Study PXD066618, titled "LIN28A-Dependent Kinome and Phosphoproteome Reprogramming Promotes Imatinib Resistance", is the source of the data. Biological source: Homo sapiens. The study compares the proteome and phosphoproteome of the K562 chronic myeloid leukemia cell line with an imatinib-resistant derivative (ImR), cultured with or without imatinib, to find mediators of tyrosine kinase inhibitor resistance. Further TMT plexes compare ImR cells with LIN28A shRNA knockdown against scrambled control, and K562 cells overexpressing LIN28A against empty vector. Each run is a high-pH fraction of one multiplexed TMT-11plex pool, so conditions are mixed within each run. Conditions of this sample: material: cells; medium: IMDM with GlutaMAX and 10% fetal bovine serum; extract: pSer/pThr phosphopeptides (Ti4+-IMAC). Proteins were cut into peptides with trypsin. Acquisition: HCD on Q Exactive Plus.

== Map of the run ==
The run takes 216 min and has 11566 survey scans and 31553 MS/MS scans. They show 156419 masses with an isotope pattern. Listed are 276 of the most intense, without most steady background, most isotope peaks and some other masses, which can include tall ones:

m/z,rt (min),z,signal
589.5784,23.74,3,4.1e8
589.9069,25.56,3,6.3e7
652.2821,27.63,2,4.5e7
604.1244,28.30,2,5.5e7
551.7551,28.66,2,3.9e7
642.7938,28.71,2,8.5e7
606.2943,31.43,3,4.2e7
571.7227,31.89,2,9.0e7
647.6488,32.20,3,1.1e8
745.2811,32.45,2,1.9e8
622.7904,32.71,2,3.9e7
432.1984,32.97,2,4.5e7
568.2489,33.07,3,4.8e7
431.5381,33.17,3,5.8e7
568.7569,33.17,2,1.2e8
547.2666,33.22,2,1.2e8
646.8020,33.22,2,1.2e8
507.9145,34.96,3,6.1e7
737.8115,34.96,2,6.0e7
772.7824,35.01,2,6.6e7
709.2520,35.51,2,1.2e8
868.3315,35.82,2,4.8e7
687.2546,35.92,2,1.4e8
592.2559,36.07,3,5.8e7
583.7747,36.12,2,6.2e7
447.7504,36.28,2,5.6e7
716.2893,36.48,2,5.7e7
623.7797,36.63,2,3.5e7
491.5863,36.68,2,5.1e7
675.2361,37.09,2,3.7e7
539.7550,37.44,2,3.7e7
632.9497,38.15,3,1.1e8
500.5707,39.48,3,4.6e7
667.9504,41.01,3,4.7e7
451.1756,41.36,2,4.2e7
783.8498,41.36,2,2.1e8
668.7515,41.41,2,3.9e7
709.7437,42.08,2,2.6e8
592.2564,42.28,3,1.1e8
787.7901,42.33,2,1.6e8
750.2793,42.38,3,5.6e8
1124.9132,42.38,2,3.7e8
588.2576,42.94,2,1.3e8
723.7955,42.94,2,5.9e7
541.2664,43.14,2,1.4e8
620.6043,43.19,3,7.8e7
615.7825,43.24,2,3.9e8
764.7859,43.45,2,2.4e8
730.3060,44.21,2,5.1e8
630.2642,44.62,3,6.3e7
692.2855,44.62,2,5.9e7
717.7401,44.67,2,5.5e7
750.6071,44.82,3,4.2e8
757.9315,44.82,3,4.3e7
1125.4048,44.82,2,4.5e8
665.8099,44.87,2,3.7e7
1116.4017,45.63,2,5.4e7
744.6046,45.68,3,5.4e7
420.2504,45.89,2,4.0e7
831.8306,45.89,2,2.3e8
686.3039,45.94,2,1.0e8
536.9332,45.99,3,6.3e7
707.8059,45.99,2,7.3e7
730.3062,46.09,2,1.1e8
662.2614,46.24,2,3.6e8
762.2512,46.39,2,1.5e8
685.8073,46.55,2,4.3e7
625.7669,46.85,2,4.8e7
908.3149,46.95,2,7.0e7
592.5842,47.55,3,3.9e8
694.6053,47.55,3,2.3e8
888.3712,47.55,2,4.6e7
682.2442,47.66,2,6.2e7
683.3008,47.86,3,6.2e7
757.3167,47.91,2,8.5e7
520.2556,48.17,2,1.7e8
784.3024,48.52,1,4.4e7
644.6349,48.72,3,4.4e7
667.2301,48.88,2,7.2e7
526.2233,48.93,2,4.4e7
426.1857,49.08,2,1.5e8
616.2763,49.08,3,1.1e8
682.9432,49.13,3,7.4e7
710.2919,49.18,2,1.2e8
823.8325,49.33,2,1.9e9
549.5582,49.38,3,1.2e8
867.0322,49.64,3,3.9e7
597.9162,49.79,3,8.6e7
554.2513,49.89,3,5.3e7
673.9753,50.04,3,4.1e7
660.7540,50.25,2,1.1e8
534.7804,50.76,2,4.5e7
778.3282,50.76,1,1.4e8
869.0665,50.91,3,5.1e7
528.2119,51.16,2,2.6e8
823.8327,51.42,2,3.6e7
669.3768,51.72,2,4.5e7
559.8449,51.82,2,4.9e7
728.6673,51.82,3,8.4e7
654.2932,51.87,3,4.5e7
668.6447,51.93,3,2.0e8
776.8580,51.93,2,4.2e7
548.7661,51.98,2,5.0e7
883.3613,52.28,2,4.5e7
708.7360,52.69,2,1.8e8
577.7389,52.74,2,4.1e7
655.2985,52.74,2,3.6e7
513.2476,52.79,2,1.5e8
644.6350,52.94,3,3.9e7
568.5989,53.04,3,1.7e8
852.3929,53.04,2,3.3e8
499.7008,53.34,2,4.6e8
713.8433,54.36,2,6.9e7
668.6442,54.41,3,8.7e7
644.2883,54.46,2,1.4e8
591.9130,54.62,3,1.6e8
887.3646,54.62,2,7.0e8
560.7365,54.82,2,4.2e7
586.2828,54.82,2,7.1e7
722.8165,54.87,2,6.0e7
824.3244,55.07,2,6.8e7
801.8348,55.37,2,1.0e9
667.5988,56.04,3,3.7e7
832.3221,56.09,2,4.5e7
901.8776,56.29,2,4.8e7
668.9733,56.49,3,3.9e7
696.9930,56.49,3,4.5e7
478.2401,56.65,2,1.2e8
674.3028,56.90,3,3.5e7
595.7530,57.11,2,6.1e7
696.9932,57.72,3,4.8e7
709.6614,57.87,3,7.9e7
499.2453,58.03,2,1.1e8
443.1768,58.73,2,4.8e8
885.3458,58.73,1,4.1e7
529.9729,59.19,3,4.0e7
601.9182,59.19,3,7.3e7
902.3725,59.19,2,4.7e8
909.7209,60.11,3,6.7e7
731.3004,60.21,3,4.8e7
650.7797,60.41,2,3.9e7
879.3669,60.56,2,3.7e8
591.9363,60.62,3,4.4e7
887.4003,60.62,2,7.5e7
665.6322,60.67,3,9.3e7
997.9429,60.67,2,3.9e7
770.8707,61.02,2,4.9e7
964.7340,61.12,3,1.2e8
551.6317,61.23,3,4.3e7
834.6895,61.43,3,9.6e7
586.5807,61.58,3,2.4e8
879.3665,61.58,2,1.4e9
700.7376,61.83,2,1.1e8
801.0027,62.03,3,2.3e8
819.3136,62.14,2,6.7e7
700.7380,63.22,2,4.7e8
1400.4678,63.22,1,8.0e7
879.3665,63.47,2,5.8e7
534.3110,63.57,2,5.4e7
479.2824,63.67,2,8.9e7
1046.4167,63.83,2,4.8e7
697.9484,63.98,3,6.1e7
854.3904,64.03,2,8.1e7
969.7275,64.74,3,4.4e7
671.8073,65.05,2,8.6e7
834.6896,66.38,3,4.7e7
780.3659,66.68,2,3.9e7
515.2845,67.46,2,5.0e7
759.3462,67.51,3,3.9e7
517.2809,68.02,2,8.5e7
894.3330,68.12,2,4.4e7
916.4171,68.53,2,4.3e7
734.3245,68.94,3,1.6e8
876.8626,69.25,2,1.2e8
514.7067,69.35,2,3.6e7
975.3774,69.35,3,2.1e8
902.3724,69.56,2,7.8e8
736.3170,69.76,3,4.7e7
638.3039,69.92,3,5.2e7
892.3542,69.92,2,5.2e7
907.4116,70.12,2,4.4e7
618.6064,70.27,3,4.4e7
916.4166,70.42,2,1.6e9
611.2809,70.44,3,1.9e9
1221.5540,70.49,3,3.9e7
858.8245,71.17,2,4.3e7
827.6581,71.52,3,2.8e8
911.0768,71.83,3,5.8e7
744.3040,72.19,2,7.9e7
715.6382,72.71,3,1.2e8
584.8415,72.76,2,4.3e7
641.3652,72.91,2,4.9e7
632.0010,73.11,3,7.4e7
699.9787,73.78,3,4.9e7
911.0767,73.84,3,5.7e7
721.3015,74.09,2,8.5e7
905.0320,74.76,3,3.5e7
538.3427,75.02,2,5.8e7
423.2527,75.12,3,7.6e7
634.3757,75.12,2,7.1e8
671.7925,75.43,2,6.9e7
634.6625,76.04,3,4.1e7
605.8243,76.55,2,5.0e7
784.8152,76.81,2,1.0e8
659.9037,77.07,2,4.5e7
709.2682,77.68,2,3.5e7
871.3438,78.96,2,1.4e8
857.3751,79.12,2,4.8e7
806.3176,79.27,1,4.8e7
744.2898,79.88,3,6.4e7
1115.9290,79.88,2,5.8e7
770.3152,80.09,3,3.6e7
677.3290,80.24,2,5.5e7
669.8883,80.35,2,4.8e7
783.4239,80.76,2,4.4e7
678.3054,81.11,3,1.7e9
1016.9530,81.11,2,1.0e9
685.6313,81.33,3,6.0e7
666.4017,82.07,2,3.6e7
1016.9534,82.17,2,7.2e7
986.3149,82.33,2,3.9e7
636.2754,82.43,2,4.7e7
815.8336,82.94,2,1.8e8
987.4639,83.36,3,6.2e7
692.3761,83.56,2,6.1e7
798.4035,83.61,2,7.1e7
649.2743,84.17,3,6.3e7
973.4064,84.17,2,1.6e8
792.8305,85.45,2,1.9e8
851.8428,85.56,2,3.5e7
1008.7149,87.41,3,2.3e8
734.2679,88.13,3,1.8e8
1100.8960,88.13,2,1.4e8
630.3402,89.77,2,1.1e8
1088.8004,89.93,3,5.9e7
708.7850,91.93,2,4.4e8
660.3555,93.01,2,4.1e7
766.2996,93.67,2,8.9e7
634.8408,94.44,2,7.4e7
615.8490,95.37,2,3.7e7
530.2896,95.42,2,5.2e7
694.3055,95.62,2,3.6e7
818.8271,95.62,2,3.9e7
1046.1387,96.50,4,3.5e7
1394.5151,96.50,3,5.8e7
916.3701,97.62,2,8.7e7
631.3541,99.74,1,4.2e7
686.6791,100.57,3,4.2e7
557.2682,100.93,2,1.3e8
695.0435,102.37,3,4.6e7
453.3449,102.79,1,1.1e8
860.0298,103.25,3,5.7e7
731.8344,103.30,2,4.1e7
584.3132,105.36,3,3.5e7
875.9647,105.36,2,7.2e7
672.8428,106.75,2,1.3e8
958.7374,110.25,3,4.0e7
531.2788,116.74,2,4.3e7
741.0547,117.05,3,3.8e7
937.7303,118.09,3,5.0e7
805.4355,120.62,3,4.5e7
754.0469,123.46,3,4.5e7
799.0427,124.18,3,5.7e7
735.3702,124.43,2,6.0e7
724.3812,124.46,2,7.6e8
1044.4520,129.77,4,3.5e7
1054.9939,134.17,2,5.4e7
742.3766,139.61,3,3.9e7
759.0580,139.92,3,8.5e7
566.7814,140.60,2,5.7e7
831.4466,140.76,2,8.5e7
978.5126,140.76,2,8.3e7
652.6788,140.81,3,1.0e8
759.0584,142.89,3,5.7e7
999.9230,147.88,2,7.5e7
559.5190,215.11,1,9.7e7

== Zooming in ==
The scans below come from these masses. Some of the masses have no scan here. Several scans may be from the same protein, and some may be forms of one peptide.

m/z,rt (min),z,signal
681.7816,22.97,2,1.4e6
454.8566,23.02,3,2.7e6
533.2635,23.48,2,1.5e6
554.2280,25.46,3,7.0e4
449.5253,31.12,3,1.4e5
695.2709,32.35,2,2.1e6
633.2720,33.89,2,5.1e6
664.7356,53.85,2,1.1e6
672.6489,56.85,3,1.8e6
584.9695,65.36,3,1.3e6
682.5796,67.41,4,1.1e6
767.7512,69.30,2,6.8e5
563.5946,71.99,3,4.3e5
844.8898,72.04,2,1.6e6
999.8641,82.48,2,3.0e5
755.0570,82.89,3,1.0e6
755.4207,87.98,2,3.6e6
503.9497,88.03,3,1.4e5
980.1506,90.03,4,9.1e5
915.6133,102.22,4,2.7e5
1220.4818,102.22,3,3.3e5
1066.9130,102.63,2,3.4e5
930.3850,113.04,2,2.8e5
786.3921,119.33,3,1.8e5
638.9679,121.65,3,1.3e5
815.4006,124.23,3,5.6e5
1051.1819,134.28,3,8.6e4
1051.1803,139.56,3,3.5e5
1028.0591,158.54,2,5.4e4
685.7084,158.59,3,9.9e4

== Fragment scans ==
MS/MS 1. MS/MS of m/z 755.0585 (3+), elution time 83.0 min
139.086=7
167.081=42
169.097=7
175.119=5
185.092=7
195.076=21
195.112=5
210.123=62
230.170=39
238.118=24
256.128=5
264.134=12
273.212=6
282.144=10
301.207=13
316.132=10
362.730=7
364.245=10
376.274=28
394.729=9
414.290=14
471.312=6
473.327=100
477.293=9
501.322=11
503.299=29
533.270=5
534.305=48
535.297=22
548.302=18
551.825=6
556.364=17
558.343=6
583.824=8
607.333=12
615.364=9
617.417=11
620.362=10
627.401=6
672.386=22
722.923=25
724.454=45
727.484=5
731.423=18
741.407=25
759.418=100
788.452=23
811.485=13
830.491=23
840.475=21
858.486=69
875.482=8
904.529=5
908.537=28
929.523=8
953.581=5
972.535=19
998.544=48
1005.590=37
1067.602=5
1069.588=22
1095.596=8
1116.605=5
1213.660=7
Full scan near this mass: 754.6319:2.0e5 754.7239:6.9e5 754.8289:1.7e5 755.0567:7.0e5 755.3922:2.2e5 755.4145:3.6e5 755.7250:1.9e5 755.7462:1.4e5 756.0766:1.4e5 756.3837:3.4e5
Shortlist: {"[TMT6plex]-ALSGGGSVAS[Phospho]PPPSPAM[Oxidation]PK[TMT6plex] via the M+1 peak": "high, 99%"}
From: GRB10-interacting GYF protein 1 (GIGYF1, O75420)
Matched peaks:
  167.08 int. PS-H2O
  169.10 int. PA
  185.09 int. PS
  195.11 int. PP
  230.17 cleaved tag
  238.12 int. SPA-H2O
  256.13 int. SPA
  264.13 int. PPS-H2O
  273.21 a1
  282.14 int. PPS
  301.21 b1
  316.13 int. PAM[Oxidation]
  362.73 y5-CH4SO++
  376.27 y1
  394.73 y5++
  414.29 b2
  473.33 y2
  501.32 b3
  503.30 y8-CH4SO++
  535.30 y8++
  551.83 y9-CH4SO++
  556.36 y3-CH4SO
  558.34 b4
  583.82 y9++
  615.36 b5
  620.36 y3
  627.40 y4-CH4SO
  672.39 b6
  724.45 y5-CH4SO
  731.42 a7
  741.41 b7-H2O
  759.42 b7
  788.45 y5
  811.49 y6-CH4SO
  830.49 a8
  840.48 b8-H2O
  858.49 b8
  875.48 y6
  908.54 y7-CH4SO
  929.52 b9
  972.54 y7
  998.54 b10-H3PO4
  1005.59 y8-CH4SO
  1069.59 y8
  1095.60 b11-H3PO4

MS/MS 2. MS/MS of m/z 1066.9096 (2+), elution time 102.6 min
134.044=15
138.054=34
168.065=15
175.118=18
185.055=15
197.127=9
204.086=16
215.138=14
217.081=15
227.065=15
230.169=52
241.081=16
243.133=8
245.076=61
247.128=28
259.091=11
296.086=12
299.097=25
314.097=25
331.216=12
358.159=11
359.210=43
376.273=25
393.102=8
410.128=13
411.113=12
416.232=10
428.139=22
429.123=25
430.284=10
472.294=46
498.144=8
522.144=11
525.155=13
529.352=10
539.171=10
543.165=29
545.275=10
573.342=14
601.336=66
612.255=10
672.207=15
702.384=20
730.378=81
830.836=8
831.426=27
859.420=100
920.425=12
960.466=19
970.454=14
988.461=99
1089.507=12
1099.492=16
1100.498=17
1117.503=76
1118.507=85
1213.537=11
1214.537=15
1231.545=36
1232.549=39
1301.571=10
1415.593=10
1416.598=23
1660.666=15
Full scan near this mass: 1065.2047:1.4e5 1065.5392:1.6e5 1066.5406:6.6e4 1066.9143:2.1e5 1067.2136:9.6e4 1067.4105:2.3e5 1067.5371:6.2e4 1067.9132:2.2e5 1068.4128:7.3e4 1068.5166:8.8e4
Shortlist: {"[TMT6plex]-ELEEEEENS[Phospho]DEDELD": "high, 99%"}
From: Serine/threonine-protein kinase 3 (STK3, Q13188)
Matched peaks:
  134.04 y1
  215.14 int. LE-CO
  217.08 int. DE-CO
  227.07 int. DE-H2O
  230.17 cleaved tag
  241.08 int. EE-H2O
  243.13 int. LE
  245.08 int. DE
  247.13 y2
  259.09 int. EE
  331.22 a1
  358.16 y3-H2O
  359.21 b1
  472.29 b2
  573.34 a3
  601.34 b3
  702.38 a4
  730.38 b4
  831.43 a5
  859.42 b5
  960.47 a6
  970.45 b6-H2O
  988.46 b6
  1089.51 a7
  1099.49 b7-H2O
  1100.50 b7-H2O isotope
  1117.50 b7
  1118.51 b7 isotope
  1213.54 b8-H2O
  1214.54 b8-H2O isotope
  1231.55 b8
  1232.55 b8 isotope
  1415.59 b10-H3PO4

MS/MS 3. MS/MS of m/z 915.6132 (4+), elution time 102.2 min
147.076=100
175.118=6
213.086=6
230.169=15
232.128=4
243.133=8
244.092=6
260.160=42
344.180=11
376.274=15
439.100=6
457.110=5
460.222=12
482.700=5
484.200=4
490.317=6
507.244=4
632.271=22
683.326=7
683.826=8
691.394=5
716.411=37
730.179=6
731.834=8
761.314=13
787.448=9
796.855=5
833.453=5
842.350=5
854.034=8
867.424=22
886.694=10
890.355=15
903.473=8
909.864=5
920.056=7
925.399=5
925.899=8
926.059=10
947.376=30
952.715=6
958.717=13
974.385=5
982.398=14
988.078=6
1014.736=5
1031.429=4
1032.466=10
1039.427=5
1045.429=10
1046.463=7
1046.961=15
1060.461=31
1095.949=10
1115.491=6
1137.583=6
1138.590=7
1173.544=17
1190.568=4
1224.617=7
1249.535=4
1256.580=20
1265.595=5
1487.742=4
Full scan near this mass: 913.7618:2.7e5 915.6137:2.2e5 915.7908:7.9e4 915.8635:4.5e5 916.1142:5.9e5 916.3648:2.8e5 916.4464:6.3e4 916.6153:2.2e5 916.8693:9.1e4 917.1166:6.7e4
Shortlist: {"[TMT6plex]-DDGDEEGLLT[Phospho]HS[Phospho]EEELEHSQDTDADDGALQ": "fairly high, 85%"}
From: RNA-binding protein Raly (RALY, Q9UKM9)
Matched peaks:
  147.08 y1
  230.17 cleaved tag
  243.13 y2-NH3
  244.09 int. QD
  260.16 y2
  460.22 b2
  632.27 b4
  761.31 b5
  890.36 b6
  909.86 b14-H3PO4++
  947.38 b7
  974.39 b15-H3PO4++
  1032.47 a8
  1060.46 b8
  1173.54 b9
  1256.58 b10-H3PO4

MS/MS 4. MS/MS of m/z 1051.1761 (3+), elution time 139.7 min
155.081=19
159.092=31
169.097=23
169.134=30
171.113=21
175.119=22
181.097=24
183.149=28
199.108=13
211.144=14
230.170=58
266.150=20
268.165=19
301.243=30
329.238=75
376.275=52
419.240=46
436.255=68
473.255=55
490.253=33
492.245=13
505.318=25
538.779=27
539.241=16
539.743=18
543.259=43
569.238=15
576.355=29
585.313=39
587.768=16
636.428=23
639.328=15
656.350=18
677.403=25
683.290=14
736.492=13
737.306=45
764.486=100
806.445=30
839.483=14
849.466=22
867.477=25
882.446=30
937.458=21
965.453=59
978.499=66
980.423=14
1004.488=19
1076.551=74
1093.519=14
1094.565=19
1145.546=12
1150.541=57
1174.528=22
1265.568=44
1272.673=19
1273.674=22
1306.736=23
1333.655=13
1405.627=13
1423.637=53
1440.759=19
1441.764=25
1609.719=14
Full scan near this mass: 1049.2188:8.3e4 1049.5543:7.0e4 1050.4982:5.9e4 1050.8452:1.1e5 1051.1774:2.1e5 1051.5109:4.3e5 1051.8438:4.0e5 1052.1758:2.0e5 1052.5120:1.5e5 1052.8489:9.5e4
Shortlist: {"[TMT6plex]-SSS[Phospho]PSPLPTLGPLWGTNGDGDETAEK[TMT6plex]": "medium, 70%", "[TMT6plex]-SS[Phospho]SPSPLPTLGPLWGTNGDGDETAEK[TMT6plex]": "very low, 15%"}
Same sequence; the site is what is uncertain.
From: GRB10-interacting GYF protein 1 (GIGYF1, O75420)
Matched peaks, assuming the first:
  159.09 imm(W)
  230.17 cleaved tag
  268.17 int. LGP
  376.28 y1
  473.26 b3-H3PO4
  505.32 y2
  576.36 y3
  677.40 y4
  737.31 b5-H2O
  806.45 y5
  867.48 b7-H3PO4
  937.46 a7
  965.45 b7
  978.50 y7
  1093.52 y8
  1145.55 b9-H2O
  1150.54 y9
  1333.66 b11
  1405.63 y12-NH3

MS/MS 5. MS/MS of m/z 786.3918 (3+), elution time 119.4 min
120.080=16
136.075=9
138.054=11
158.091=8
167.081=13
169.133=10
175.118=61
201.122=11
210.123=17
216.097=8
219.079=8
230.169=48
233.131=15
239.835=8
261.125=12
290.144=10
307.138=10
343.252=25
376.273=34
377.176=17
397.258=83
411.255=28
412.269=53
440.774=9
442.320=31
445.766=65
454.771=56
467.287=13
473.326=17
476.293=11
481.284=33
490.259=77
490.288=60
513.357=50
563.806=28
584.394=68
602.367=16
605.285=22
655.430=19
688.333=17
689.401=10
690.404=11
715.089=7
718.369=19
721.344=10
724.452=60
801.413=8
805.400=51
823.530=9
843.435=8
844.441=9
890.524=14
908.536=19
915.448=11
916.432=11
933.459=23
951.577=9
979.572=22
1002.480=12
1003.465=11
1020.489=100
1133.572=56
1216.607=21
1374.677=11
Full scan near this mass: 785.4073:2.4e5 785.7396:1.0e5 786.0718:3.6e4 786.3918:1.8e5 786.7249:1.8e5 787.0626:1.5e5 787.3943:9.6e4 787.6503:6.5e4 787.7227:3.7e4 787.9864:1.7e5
Shortlist: {"[TMT6plex]-LVAAAS[Phospho]PSAM[Oxidation]LSQSLDLSDR": "high, 98%"}
From: Unconventional myosin-IXb (MYO9B, Q13459)
Matched peaks:
  158.09 y1-NH3
  175.12 y1
  201.12 int. LS
  216.10 int. SQ
  219.08 int. AM[Oxidation]
  230.17 cleaved tag
  233.13 int. M[Oxidation]L-CO
  261.13 int. M[Oxidation]L
  290.14 y2
  343.25 b1
  377.18 y3
  442.32 b2
  490.26 y4
  513.36 b3
  584.39 b4
  605.29 y5
  655.43 b5
  718.37 y6
  724.45 b6-H3PO4
  805.40 y7
  908.54 b8-H3PO4
  915.45 y8-H2O
  916.43 y8-NH3
  933.46 y8
  979.57 b9-H3PO4
  1002.48 y9-H2O
  1003.47 y9-NH3
  1020.49 y9
  1133.57 y10
  1216.61 y11-CH4SO
  1374.68 y13-CH4SO

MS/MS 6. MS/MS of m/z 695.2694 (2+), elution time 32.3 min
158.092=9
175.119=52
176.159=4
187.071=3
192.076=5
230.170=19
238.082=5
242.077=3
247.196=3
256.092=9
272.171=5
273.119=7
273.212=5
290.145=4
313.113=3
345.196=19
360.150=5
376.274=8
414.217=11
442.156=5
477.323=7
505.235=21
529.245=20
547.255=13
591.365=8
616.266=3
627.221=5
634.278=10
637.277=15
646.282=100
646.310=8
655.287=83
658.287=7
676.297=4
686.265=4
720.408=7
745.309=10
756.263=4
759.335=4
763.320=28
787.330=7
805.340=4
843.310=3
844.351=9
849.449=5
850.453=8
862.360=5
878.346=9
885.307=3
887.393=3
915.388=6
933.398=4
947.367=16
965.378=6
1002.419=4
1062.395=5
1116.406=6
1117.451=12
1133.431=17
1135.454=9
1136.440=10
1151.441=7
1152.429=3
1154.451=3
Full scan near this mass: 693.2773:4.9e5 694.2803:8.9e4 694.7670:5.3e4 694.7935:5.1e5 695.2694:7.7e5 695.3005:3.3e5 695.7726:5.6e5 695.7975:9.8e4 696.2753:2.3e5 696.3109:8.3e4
Shortlist: {"[TMT6plex]-DS[Phospho]DEEGASDR": "high, 99%"}
From: ATP-dependent RNA helicase DDX54 (DDX54, Q8TDD1)
Matched peaks:
  158.09 y1-NH3
  175.12 y1
  187.07 int. EG
  230.17 cleaved tag
  273.12 y2-NH3
  290.15 y2
  345.20 b1
  360.15 y3-NH3
  414.22 b2-H3PO4
  505.24 y5
  529.25 b3-H3PO4
  616.27 y6-H2O
  627.22 b3
  634.28 y6
  646.28 precursor-H3PO4++
  658.29 b4-H3PO4
  686.27 precursor-H2O++
  745.31 y7-H2O
  756.26 b4
  763.32 y7
  787.33 b5-H3PO4
  844.35 b6-H3PO4
  878.35 y8
  885.31 b5
  915.39 b7-H3PO4
  947.37 y9-H3PO4
  1002.42 b8-H3PO4
  1117.45 b9-H3PO4

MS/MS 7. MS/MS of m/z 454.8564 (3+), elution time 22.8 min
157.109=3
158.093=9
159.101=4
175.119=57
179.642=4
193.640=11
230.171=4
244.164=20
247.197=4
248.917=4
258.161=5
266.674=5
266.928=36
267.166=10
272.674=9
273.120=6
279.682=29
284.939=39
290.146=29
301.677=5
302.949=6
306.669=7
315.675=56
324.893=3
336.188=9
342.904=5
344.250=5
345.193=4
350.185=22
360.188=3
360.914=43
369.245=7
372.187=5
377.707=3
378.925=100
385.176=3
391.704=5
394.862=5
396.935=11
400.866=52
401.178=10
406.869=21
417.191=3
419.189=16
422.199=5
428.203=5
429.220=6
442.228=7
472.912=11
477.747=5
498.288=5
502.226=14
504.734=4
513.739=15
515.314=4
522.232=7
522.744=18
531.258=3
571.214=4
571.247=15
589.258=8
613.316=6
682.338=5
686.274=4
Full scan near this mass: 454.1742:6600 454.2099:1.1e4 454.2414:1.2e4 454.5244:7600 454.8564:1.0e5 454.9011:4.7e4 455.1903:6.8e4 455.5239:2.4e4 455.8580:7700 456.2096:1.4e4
Shortlist: {"[TMT6plex]-REDS[Phospho]M[Oxidation]EDR": "high, 99%"}
From: Cyclin-dependent kinase 11A (CDK11A, Q9UQ88) (or a close relative)
Matched peaks:
  157.11 y1-H2O
  158.09 y1-NH3
  175.12 y1
  193.64 b1++
  230.17 cleaved tag
  258.16 b2++
  273.12 y2-NH3
  290.15 y2
  306.67 b3-H2O++
  315.68 b3++
  350.19 b4-H3PO4++
  401.18 y3-H2O
  419.19 y3
  422.20 precursor-H3PO4+++
  498.29 b2-NH3
  502.23 y4-CH4SO
  515.31 b2
  613.32 b3-NH3

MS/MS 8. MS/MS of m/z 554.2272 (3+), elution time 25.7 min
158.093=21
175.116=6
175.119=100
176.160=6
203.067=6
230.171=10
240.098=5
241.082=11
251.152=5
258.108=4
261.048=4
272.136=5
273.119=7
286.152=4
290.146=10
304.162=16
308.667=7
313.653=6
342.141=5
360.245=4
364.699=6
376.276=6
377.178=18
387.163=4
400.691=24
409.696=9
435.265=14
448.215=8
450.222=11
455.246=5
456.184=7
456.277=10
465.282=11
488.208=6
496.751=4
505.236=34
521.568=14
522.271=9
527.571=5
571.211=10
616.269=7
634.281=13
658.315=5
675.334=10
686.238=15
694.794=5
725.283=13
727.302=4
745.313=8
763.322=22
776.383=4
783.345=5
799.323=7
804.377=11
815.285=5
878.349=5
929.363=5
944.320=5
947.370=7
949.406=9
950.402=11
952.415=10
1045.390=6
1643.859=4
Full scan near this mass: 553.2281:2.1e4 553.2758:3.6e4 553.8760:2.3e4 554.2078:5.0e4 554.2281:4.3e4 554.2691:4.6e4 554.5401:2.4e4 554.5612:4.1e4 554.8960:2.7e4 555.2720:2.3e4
Compared with scan 6, this peptide measures about 271.14 Da heavier. Recurring here: that scan's y1, y2, y5, y6, y7 and y8.
Shortlist: {"[TMT6plex]-DRDS[Phospho]DEEGASDR": "high, 99%"}
From: ATP-dependent RNA helicase DDX54 (DDX54, Q8TDD1)
Matched peaks:
  158.09 y1-NH3
  175.12 y1
  203.07 int. SD
  230.17 cleaved tag
  240.10 int. EGA-H2O
  251.15 b2++
  258.11 int. EGA
  272.14 y2-H2O
  273.12 y2-NH3
  290.15 y2
  308.67 b3++
  377.18 y3
  400.69 b5-H3PO4++
  448.22 y4
  488.21 y5-NH3
  505.24 y5
  521.57 precursor-H3PO4+++
  616.27 y6-H2O
  634.28 y6
  694.79 b11-H3PO4++
  745.31 y7-H2O
  763.32 y7
  878.35 y8
  947.37 y9-H3PO4

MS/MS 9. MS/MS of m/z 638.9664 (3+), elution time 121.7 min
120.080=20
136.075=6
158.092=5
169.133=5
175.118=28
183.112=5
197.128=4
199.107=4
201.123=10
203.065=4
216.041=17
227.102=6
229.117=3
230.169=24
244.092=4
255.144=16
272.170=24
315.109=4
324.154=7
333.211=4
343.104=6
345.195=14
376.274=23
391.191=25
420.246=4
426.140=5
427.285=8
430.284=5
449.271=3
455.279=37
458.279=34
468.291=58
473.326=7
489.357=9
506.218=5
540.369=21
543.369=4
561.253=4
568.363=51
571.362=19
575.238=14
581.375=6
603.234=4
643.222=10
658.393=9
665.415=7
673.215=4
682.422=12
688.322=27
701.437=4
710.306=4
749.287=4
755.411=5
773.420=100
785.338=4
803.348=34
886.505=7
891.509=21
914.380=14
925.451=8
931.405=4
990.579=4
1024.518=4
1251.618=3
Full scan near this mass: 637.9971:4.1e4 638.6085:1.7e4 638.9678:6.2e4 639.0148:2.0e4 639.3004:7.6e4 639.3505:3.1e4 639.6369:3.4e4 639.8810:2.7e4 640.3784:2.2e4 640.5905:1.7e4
Shortlist: {"[TMT6plex]-DLLSDLQDIS[Phospho]DSER": "high, 99%"}
From: Cyclin-dependent kinase 11A (CDK11A, Q9UQ88) (or a close relative)
Matched peaks:
  158.09 y1-NH3
  175.12 y1
  183.11 int. LS-H2O
  201.12 int. LS
  203.07 int. SD
  229.12 int. DL
  230.17 cleaved tag
  244.09 int. QD
  345.20 b1
  391.19 y3
  430.28 a2
  458.28 b2
  506.22 y4
  543.37 a3
  571.36 b3
  575.24 y5-H3PO4
  658.39 b4
  673.22 y5
  688.32 y6-H3PO4
  755.41 b5-H2O
  773.42 b5
  803.35 y7-H3PO4
  886.51 b6
  931.41 y8-H3PO4

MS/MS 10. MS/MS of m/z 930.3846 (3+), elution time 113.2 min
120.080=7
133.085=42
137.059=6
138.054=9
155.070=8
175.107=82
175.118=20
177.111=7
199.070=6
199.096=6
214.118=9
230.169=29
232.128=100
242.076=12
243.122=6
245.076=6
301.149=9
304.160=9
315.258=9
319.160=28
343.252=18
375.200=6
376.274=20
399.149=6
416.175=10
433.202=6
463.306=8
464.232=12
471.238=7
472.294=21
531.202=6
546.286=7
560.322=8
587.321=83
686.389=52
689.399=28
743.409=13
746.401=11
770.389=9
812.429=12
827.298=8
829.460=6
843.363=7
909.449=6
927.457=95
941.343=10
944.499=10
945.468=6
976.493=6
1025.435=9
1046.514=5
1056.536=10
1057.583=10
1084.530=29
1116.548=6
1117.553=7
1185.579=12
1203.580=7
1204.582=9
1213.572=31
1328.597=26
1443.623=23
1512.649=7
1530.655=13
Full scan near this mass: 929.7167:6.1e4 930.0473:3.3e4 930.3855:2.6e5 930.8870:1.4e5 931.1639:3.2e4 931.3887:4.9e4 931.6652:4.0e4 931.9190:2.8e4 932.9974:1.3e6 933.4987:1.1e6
Shortlist: {"[TMT6plex]-GS[Phospho]DEENLDSETSAS[Phospho]TESLLEER via the M+2 peak": "medium, 65%", "[TMT6plex]-GS[Phospho]DEENLDSETS[Phospho]ASTESLLEER via the M+2 peak": "very low, 15%", "[TMT6plex]-GS[Phospho]DEENLDS[Phospho]ETSASTESLLEER via the M+2 peak": "very low, 5%"}
Same sequence; the site is what is uncertain.
From: Unconventional myosin-IXb (MYO9B, Q13459)
Matched peaks, assuming the first:
  175.12 y1
  230.17 cleaved tag
  304.16 y2
  416.18 y3-NH3
  433.20 y3
  471.24 b3-H3PO4
  546.29 y4
  746.40 y6
  827.30 b5
  843.36 b6-H3PO4
  941.34 b6
  976.49 y8
  1116.55 y10-H3PO4
  1117.55 y10-H3PO4 isotope
  1203.58 y11-H3PO4
  1204.58 y11-H3PO4 isotope

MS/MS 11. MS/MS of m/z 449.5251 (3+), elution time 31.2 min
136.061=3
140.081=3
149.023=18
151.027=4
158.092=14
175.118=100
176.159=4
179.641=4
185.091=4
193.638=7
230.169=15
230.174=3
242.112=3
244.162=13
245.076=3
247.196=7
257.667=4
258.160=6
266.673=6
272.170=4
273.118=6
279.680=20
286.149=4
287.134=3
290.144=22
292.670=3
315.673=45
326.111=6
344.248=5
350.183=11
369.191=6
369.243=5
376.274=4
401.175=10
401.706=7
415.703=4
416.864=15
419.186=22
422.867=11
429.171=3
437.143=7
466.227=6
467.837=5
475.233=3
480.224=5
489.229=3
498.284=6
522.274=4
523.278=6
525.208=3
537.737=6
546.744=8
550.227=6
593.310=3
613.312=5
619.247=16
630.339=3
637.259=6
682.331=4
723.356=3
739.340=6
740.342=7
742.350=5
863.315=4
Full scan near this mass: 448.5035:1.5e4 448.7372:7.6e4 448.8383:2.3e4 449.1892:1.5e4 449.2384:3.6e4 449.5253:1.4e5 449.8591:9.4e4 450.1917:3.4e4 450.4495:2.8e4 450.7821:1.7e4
Relative to scan 7, this peptide measures about 15.99 Da lighter. Shared peaks include scan 7's b1++, b2++, b3++, y1, y2 and y3.
Shortlist: {"[TMT6plex]-REDS[Phospho]MEDR": "high, 99%"}
From: Cyclin-dependent kinase 11A (CDK11A, Q9UQ88) (or a close relative)
Matched peaks:
  158.09 y1-NH3
  175.12 y1
  193.64 b1++
  230.17 cleaved tag
  245.08 int. ED
  258.16 b2++
  273.12 y2-NH3
  290.14 y2
  315.67 b3++
  350.18 b4-H3PO4++
  401.18 y3-H2O
  415.70 b5-H3PO4++
  416.86 precursor-H3PO4+++
  419.19 y3
  480.22 b6-H3PO4++
  498.28 b2-NH3
  537.74 b7-H3PO4++
  550.23 y4
  613.31 b3-NH3
  619.25 y5-H3PO4
  630.34 b3
  863.32 y7-H3PO4

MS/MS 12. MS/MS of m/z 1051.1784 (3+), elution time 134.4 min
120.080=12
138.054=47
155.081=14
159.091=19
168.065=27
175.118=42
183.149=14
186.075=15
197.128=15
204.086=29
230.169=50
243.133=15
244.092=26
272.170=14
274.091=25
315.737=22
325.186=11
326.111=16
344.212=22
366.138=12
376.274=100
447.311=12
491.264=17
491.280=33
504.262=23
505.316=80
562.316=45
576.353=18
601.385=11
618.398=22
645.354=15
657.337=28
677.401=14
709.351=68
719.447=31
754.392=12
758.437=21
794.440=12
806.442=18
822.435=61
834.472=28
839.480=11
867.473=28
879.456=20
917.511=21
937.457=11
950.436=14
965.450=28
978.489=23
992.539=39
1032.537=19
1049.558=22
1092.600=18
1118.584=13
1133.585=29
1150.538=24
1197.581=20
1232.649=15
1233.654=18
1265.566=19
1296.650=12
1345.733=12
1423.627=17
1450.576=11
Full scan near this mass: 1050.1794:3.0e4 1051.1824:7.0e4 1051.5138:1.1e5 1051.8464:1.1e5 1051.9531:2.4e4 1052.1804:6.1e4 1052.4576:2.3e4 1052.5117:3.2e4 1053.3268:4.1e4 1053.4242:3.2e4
Shortlist: {"[TMT6plex]-SSSPS[Phospho]PLPTLGPLWGTNGDGDETAEK[TMT6plex]": "fairly high, 85%"}
From: GRB10-interacting GYF protein 1 (GIGYF1, O75420)
Matched peaks:
  159.09 imm(W)
  230.17 cleaved tag
  376.27 y1
  491.26 b3
  505.32 y2
  576.35 y3
  657.34 b5-H3PO4
  677.40 y4
  754.39 b6-H3PO4
  806.44 y5
  867.47 b7-H3PO4
  937.46 a7
  965.45 b7
  978.49 y7
  1150.54 y9

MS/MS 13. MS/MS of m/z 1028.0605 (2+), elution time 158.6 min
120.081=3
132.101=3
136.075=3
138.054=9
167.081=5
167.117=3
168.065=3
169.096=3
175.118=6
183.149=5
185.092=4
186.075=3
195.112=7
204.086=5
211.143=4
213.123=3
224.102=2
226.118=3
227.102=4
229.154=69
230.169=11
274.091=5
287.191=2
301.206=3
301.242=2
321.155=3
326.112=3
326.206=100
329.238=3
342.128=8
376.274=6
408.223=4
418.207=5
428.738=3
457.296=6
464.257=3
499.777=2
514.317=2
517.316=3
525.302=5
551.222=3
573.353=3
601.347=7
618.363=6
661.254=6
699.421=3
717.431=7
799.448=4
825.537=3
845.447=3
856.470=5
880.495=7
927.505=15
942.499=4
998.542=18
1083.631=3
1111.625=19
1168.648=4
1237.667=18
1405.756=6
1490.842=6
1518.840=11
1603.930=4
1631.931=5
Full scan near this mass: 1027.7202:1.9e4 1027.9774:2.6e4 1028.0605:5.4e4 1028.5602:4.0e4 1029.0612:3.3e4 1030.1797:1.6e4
Shortlist: {"[TMT6plex]-VQGSPTGAALGS[Phospho]PALLPPL": "high, 99%"}
From: Uridine diphosphate glucose pyrophosphatase NUDT22 (NUDT22, Q9BRQ3)
Matched peaks:
  132.10 y1
  167.08 int. SP-H2O
  167.12 int. PP-CO
  169.10 int. PA
  185.09 int. SP
  195.11 int. PP
  211.14 y2-H2O
  229.15 y2
  230.17 cleaved tag
  301.24 a1
  326.21 y3
  329.24 b1
  457.30 b2
  514.32 b3
  573.35 a4
  601.35 b4
  799.45 b6
  856.47 b7
  927.51 b8
  998.54 b9
  1083.63 a10
  1111.63 b10
  1168.65 b11
  1237.67 b12-H3PO4
  1405.76 b14-H3PO4
  1518.84 b15-H3PO4
  1631.93 b16-H3PO4

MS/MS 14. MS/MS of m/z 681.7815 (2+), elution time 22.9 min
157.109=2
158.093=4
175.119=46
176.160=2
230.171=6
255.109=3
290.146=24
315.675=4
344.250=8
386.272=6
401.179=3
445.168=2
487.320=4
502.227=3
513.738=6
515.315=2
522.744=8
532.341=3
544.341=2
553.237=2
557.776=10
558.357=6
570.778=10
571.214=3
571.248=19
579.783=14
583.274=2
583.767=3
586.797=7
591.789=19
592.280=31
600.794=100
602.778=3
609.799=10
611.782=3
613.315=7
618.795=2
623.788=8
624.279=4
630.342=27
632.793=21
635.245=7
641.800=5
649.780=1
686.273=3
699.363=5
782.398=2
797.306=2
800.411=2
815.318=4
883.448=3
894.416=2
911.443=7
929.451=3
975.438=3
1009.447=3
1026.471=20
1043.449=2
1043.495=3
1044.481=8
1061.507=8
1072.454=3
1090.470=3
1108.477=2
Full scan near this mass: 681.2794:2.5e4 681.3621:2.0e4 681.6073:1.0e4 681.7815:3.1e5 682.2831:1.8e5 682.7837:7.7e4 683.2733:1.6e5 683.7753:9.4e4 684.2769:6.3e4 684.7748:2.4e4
The same neutral mass as scan 7, in a different charge state and at about the same time. Shared peaks include scan 7's b2, y1 and y2.
Shortlist: {"[TMT6plex]-REDS[Phospho]M[Oxidation]EDR": "high, 99%"}
From: Cyclin-dependent kinase 11A (CDK11A, Q9UQ88) (or a close relative)
Matched peaks:
  157.11 y1-H2O
  158.09 y1-NH3
  175.12 y1
  230.17 cleaved tag
  290.15 y2
  386.27 b1
  401.18 y3-H2O
  487.32 a2
  502.23 y4-CH4SO
  515.32 b2
  613.32 b3-NH3
  630.34 b3
  632.79 precursor-H3PO4++
  635.25 y5-H3PO4
  649.78 precursor-CH4SO++
  699.36 b4-H3PO4
  975.44 b6-H3PO4
  1090.47 b7-H3PO4

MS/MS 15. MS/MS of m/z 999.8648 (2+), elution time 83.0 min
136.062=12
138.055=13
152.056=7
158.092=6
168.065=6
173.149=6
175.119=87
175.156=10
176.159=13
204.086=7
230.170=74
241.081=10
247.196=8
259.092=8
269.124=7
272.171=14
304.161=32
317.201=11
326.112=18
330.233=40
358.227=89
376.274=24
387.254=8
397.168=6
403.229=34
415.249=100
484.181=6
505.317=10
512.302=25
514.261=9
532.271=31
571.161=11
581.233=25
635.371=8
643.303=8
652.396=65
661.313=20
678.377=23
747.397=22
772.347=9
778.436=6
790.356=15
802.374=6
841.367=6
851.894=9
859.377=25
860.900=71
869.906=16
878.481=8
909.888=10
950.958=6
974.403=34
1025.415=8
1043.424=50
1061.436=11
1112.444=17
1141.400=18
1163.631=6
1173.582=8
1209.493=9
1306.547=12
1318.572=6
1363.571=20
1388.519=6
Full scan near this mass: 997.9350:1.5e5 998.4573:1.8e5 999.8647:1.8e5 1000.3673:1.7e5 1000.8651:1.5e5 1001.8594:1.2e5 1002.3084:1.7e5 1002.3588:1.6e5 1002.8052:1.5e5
Shortlist: not identified

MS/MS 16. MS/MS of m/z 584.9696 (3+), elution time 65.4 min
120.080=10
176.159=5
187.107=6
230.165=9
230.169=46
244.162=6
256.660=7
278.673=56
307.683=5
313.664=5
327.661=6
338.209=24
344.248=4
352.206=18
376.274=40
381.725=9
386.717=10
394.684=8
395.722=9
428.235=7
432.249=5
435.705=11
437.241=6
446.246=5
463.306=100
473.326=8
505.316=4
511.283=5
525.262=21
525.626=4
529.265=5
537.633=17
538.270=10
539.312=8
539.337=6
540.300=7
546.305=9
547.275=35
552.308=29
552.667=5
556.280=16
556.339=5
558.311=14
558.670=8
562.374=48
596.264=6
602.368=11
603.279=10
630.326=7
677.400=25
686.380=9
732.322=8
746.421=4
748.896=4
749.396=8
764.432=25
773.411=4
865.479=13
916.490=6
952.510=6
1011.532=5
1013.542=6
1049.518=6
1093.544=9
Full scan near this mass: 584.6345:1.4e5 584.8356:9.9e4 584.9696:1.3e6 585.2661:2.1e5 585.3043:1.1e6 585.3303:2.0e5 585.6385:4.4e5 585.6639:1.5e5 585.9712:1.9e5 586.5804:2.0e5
Shortlist: {"[TMT6plex]-RTS[Phospho]FSTSDVSK[TMT6plex]": "fairly high, 95%", "[TMT6plex]-RT[Phospho]SFSTSDVSK[TMT6plex]": "very low, 5%"}
Same sequence; the site is what is uncertain.
From: Unconventional myosin-IXb (MYO9B, Q13459)
Matched peaks, assuming the first:
  120.08 imm(F)
  187.11 int. VS
  230.17 cleaved tag
  244.16 b2++
  278.67 b3-H3PO4++
  327.66 b3++
  352.21 b4-H3PO4++
  376.27 y1
  395.72 b5-H3PO4++
  435.71 b5-H2O++
  446.25 b6-H3PO4++
  463.31 y2
  547.28 b8-H3PO4++
  552.31 precursor-H3PO4+++
  556.34 b3-H3PO4
  562.37 y3
  596.26 b8++
  677.40 y4
  746.42 y5-H2O
  764.43 y5
  865.48 y6
  952.51 y7
  1093.54 b8-H3PO4

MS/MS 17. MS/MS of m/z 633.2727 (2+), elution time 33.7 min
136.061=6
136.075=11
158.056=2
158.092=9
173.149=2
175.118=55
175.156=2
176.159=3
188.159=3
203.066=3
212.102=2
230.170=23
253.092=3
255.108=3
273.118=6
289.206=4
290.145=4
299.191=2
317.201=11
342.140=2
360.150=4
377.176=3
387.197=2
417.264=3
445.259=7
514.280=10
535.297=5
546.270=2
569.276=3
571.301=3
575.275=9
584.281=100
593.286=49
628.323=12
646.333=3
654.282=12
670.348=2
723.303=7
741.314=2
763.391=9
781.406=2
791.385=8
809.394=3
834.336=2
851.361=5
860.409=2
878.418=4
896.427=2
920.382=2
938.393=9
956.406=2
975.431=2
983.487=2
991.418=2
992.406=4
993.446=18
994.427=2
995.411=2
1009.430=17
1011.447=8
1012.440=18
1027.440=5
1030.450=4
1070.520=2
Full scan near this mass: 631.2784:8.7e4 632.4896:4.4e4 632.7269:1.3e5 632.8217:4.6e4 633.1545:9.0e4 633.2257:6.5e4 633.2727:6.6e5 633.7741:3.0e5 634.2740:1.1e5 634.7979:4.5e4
Shortlist: {"[TMT6plex]-SQS[Phospho]GGYSDR": "high, 99%"}
From: Cold-inducible RNA-binding protein (CIRBP, Q14011)
Matched peaks:
  136.08 imm(Y)
  158.09 y1-NH3
  175.12 y1
  203.07 int. SD
  230.17 cleaved tag
  273.12 y2-NH3
  289.21 a1
  290.15 y2
  317.20 b1
  360.15 y3-NH3
  377.18 y3
  417.26 a2
  445.26 b2
  514.28 b3-H3PO4
  571.30 b4-H3PO4
  584.28 precursor-H3PO4++
  628.32 b5-H3PO4
  654.28 y6
  723.30 y7-H3PO4
  791.39 b6-H3PO4
  851.36 y8-H3PO4
  878.42 b7-H3PO4
  993.45 b8-H3PO4

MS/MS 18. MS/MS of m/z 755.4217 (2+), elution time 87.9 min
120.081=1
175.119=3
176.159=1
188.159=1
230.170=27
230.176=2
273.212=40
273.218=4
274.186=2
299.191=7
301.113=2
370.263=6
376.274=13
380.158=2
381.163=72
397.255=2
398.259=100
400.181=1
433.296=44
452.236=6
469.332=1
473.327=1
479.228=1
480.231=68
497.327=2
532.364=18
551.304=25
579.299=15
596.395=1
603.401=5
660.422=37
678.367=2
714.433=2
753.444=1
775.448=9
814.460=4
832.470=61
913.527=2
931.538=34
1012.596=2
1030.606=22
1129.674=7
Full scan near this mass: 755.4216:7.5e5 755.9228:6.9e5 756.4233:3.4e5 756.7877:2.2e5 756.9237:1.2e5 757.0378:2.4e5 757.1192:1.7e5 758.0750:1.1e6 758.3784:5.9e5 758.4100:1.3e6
Shortlist: {"[TMT6plex]-C[Trioxidation]VVVGDGAVGK[TMT6plex]": "fairly high, 90%"}
From: Ras-related C3 botulinum toxin substrate 1 (RAC1, P63000) (or a close relative)
Matched peaks:
  230.17 cleaved tag
  301.11 int. GDGA
  376.27 y1
  381.16 b1
  433.30 y2
  452.24 a2
  480.23 b2
  532.36 y3
  551.30 a3
  579.30 b3
  603.40 y4
  660.42 y5
  678.37 b4
  775.45 y6
  814.46 y7-H2O
  832.47 y7
  913.53 y8-H2O
  931.54 y8
  1012.60 y9-H2O
  1030.61 y9
  1129.67 y10

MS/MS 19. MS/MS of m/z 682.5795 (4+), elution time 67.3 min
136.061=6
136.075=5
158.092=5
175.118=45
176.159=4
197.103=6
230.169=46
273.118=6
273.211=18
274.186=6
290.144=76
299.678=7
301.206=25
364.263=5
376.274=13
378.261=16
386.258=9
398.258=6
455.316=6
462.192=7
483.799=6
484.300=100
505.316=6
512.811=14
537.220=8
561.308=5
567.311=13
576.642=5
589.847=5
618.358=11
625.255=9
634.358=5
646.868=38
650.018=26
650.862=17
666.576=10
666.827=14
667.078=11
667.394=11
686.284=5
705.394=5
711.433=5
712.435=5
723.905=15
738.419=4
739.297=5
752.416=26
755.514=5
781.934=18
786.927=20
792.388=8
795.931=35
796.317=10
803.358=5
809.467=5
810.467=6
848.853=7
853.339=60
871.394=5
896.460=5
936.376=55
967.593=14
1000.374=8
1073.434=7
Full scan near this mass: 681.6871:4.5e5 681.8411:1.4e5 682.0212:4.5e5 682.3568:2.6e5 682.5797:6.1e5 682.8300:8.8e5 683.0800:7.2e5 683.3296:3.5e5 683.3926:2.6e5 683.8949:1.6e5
Shortlist: {"[TMT6plex]-APK[TMT6plex]PDGPGGGPGGSHM[Oxidation]GGNYGDDR": "high, 99%"}
From: RNA-binding protein FUS (FUS, P35637)
Matched peaks:
  136.08 imm(Y)
  158.09 y1-NH3
  175.12 y1
  230.17 cleaved tag
  273.12 y2-NH3
  273.21 a1
  290.14 y2
  301.21 b1
  378.26 b3++
  398.26 b2
  455.32 int. PK[TMT6plex]
  462.19 y4
  484.30 b5++
  512.81 b6++
  576.64 b15+++
  589.85 b8++
  618.36 b9++
  625.26 y5
  646.87 b10++
  666.58 precursor-CH4SO++++
  666.83 precursor-CH4SO++++ isotope
  667.08 precursor-CH4SO++++ 2nd isotope
  667.39 int. PK[TMT6plex]PD
  723.91 b12++
  739.30 y6
  752.42 b13++
  755.51 b3
  786.93 b14-H2O++
  795.93 b14++
  796.32 y7
  853.34 y8
  936.38 y9-CH4SO
  967.59 b5
  1000.37 y9
  1073.43 y10-CH4SO

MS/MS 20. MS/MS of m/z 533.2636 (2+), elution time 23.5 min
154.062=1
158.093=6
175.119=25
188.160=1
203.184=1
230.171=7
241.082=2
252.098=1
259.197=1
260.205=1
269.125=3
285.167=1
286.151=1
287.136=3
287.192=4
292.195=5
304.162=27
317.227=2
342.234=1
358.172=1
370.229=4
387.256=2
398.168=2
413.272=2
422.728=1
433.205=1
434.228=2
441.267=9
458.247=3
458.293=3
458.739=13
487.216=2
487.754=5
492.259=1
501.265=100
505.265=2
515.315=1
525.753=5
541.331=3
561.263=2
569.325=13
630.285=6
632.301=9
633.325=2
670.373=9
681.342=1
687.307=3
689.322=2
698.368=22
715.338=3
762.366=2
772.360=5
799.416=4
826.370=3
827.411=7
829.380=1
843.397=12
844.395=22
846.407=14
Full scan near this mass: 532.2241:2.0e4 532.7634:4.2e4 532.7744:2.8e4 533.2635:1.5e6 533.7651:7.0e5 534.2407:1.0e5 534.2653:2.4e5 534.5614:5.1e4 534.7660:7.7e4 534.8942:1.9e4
Shortlist: {"[TMT6plex]-GM[Oxidation]AQEER": "high, 99%"}
From: ATP-dependent RNA helicase DDX39A (DDX39A, O00148)
Matched peaks:
  158.09 y1-NH3
  175.12 y1
  230.17 cleaved tag
  259.20 a1
  286.15 y2-H2O
  287.14 y2-NH3
  287.19 b1
  304.16 y2
  370.23 b2-CH4SO
  433.21 y3
  434.23 b2
  441.27 b3-CH4SO
  501.27 precursor-CH4SO++
  505.27 b3
  561.26 y4
  569.33 b4-CH4SO
  632.30 y5
  633.33 b4
  698.37 b5-CH4SO
  715.34 y6-CH4SO
  762.37 b5
  827.41 b6-CH4SO

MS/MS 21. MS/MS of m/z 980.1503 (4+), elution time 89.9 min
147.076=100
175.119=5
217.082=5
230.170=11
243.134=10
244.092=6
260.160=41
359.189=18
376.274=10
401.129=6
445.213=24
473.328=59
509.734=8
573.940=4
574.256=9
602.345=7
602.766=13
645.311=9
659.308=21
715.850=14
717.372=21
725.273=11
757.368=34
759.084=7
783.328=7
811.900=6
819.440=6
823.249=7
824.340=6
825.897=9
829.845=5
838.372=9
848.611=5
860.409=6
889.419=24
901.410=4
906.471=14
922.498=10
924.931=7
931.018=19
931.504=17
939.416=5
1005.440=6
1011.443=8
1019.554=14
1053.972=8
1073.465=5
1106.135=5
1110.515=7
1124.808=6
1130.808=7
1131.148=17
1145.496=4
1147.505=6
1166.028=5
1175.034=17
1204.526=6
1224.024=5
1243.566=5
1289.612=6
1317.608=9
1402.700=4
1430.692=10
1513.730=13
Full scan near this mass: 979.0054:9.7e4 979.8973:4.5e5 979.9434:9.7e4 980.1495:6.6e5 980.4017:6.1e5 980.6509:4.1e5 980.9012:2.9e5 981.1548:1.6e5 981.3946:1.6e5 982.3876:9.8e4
Shortlist: {"[TMT6plex]-TRDDGDEEGLLT[Phospho]HS[Phospho]EEELEHSQDTDADDGALQ via the M+1 peak": "medium, 80%", "[TMT6plex]-TRDDGDEEGLLT[Phospho]HSEEELEHS[Phospho]QDTDADDGALQ via the M+1 peak": "very low, 5%"}
Same sequence; the site is what is uncertain.
From: RNA-binding protein Raly (RALY, Q9UKM9)
Matched peaks, assuming the first:
  147.08 y1
  217.08 int. DT
  230.17 cleaved tag
  243.13 y2-NH3
  244.09 int. QD
  260.16 y2
  359.19 b4++
  445.21 b6++
  509.73 b7++
  574.26 b8++
  602.35 b3
  602.77 b9++
  659.31 b10++
  715.85 b11++
  717.37 b4
  757.37 b5-NH3
  825.90 b13-H3PO4++
  889.42 b6
  1147.51 b8
  1204.53 b9
  1224.02 b19-H3PO4++
  1289.61 a10
  1317.61 b10
  1402.70 a11
  1430.69 b11
  1513.73 b12-H3PO4

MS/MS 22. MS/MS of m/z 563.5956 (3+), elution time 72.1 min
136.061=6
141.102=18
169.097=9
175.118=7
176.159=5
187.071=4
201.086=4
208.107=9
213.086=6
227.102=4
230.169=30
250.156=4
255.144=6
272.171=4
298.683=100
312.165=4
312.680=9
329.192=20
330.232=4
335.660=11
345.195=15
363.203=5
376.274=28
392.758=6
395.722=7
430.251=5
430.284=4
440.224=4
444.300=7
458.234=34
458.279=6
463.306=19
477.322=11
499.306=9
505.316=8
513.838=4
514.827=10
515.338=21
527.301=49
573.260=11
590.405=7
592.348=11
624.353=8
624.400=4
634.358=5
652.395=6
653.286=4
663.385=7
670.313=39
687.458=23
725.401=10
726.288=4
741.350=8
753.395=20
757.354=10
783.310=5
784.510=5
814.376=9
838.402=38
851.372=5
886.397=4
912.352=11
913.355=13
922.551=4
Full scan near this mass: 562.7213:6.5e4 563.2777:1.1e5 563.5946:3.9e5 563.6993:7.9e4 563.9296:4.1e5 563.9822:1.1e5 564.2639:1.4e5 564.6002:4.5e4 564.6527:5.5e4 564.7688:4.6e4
Shortlist: {"[TMT6plex]-DLS[Phospho]PEPAPDEGPR": "high, 99%"}
From: Bromo adjacent homology domain-containing 1 protein (BAHD1, Q8TBE0)
Matched peaks:
  175.12 y1
  230.17 cleaved tag
  255.14 y2-NH3
  272.17 y2
  312.17 y3-NH3
  329.19 y3
  335.66 y6++
  345.20 b1
  430.28 a2
  440.22 y4-H2O
  458.23 y4
  458.28 b2
  527.30 b3-H3PO4
  573.26 y5
  624.35 b4-H3PO4
  653.29 y6-NH3
  670.31 y6
  741.35 y7
  753.40 b5-H3PO4
  838.40 y8
  851.37 b5

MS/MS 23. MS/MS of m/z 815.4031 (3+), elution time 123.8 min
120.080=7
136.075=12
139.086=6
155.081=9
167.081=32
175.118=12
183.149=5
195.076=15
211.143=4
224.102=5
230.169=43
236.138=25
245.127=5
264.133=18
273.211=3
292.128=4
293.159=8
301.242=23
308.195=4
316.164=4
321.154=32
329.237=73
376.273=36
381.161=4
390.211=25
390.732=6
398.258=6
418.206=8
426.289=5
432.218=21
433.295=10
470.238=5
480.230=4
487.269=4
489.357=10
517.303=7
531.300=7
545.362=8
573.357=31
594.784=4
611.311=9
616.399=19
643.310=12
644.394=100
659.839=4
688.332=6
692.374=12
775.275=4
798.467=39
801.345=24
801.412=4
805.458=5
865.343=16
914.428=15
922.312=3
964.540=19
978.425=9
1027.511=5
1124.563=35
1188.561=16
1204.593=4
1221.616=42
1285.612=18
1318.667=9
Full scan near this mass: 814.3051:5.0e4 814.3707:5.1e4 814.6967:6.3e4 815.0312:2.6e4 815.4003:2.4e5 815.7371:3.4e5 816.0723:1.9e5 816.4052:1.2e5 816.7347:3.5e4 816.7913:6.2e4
Shortlist: {"[TMT6plex]-VPFAPGPS[Phospho]PPPLLGNM[Oxidation]DQER": "high, 99%"}
From: GRB10-interacting GYF protein 1 (GIGYF1, O75420)
Matched peaks:
  120.08 imm(F)
  155.08 int. PG
  175.12 y1
  183.15 int. PL-CO
  211.14 int. PL
  230.17 cleaved tag
  245.13 int. PF
  301.24 a1
  308.20 int. PPL
  316.16 int. PFA
  329.24 b1
  426.29 b2
  432.22 y3
  470.24 int. PFAPG
  545.36 a3
  573.36 b3
  594.78 y10++
  611.31 y11-CH4SO++
  616.40 a4
  643.31 y11++
  644.39 b4
  798.47 b6
  801.35 y7-CH4SO
  865.34 y7
  914.43 y8-CH4SO
  964.54 b8-H3PO4
  978.43 y8
  1027.51 y9-CH4SO
  1124.56 y10-CH4SO
  1188.56 y10
  1221.62 y11-CH4SO
  1285.61 y11
  1318.67 y12-CH4SO

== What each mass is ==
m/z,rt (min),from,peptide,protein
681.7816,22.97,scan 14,[TMT6plex]-REDS[Phospho]M[Oxidation]EDR,CDK11A (or a close relative)
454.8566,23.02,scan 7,[TMT6plex]-REDS[Phospho]M[Oxidation]EDR,CDK11A (or a close relative)
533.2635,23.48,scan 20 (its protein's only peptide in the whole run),[TMT6plex]-GM[Oxidation]AQEER,DDX39A (rests on one peptide)
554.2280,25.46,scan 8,[TMT6plex]-DRDS[Phospho]DEEGASDR,DDX54
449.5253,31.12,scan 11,[TMT6plex]-REDS[Phospho]MEDR,CDK11A (or a close relative)
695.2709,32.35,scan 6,[TMT6plex]-DS[Phospho]DEEGASDR,DDX54
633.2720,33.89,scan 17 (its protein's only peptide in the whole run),[TMT6plex]-SQS[Phospho]GGYSDR,CIRBP (rests on one peptide)
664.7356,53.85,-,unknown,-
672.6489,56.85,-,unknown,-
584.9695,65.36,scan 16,[TMT6plex]-RTS[Phospho]FSTSDVSK[TMT6plex] (site uncertain),MYO9B
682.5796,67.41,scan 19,[TMT6plex]-APK[TMT6plex]PDGPGGGPGGSHM[Oxidation]GGNYGDDR,FUS
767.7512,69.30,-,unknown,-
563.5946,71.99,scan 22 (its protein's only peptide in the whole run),[TMT6plex]-DLS[Phospho]PEPAPDEGPR,BAHD1 (rests on one peptide)
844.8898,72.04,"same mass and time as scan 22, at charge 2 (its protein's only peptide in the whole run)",[TMT6plex]-DLS[Phospho]PEPAPDEGPR,BAHD1 (rests on one peptide)
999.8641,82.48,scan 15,unknown,-
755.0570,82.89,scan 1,[TMT6plex]-ALSGGGSVAS[Phospho]PPPSPAM[Oxidation]PK[TMT6plex] via the M+1 peak,GIGYF1
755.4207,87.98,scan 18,[TMT6plex]-C[Trioxidation]VVVGDGAVGK[TMT6plex],RAC1 (or a close relative)
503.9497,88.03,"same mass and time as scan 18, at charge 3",[TMT6plex]-C[Trioxidation]VVVGDGAVGK[TMT6plex],RAC1 (or a close relative)
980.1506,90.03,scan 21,[TMT6plex]-TRDDGDEEGLLT[Phospho]HS[Phospho]EEELEHSQDTDADDGALQ via the M+1 peak (site uncertain),RALY
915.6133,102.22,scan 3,[TMT6plex]-DDGDEEGLLT[Phospho]HS[Phospho]EEELEHSQDTDADDGALQ,RALY
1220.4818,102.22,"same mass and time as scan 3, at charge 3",[TMT6plex]-DDGDEEGLLT[Phospho]HS[Phospho]EEELEHSQDTDADDGALQ,RALY
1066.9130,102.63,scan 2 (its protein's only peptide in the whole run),[TMT6plex]-ELEEEEENS[Phospho]DEDELD,STK3 (rests on one peptide)
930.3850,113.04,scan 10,[TMT6plex]-GS[Phospho]DEENLDSETSAS[Phospho]TESLLEER via the M+2 peak (site uncertain),MYO9B
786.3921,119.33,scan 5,[TMT6plex]-LVAAAS[Phospho]PSAM[Oxidation]LSQSLDLSDR,MYO9B
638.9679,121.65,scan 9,[TMT6plex]-DLLSDLQDIS[Phospho]DSER,CDK11A (or a close relative)
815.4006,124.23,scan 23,[TMT6plex]-VPFAPGPS[Phospho]PPPLLGNM[Oxidation]DQER,GIGYF1
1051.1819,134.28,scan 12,[TMT6plex]-SSSPS[Phospho]PLPTLGPLWGTNGDGDETAEK[TMT6plex],GIGYF1
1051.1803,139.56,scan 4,[TMT6plex]-SSS[Phospho]PSPLPTLGPLWGTNGDGDETAEK[TMT6plex] (site uncertain),GIGYF1
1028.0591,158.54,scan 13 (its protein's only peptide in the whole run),[TMT6plex]-VQGSPTGAALGS[Phospho]PALLPPL,NUDT22 (rests on one peptide)
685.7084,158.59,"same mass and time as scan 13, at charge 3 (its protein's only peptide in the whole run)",[TMT6plex]-VQGSPTGAALGS[Phospho]PALLPPL,NUDT22 (rests on one peptide)

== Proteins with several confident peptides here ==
- Scans 1, 4, 12 and 23: 3 peptides of GRB10-interacting GYF protein 1 (GIGYF1, O75420). These scans cover residues 15-33, 366-391 and 531-550 of its 1035 residues.
- Scans 3 and 21: 2 peptides of RNA-binding protein Raly (RALY, Q9UKM9). These scans cover residues 275-306 of its 306 residues.
- Scans 5, 10 and 16: 3 peptides of Unconventional myosin-IXb (MYO9B, Q13459). These scans cover residues 1318-1337, 1352-1362 and 1991-2012 of its 2157 residues.
- Scans 6 and 8: 2 peptides of ATP-dependent RNA helicase DDX54 (DDX54, Q8TDD1). These scans cover residues 779-790 of its 881 residues.
- Scans 7, 9, 11 and 14: 2 peptides of Cyclin-dependent kinase 11A (CDK11A, Q9UQ88). These scans cover residues 69-76 and 262-275 of its 783 residues. Each could also come from a close relative.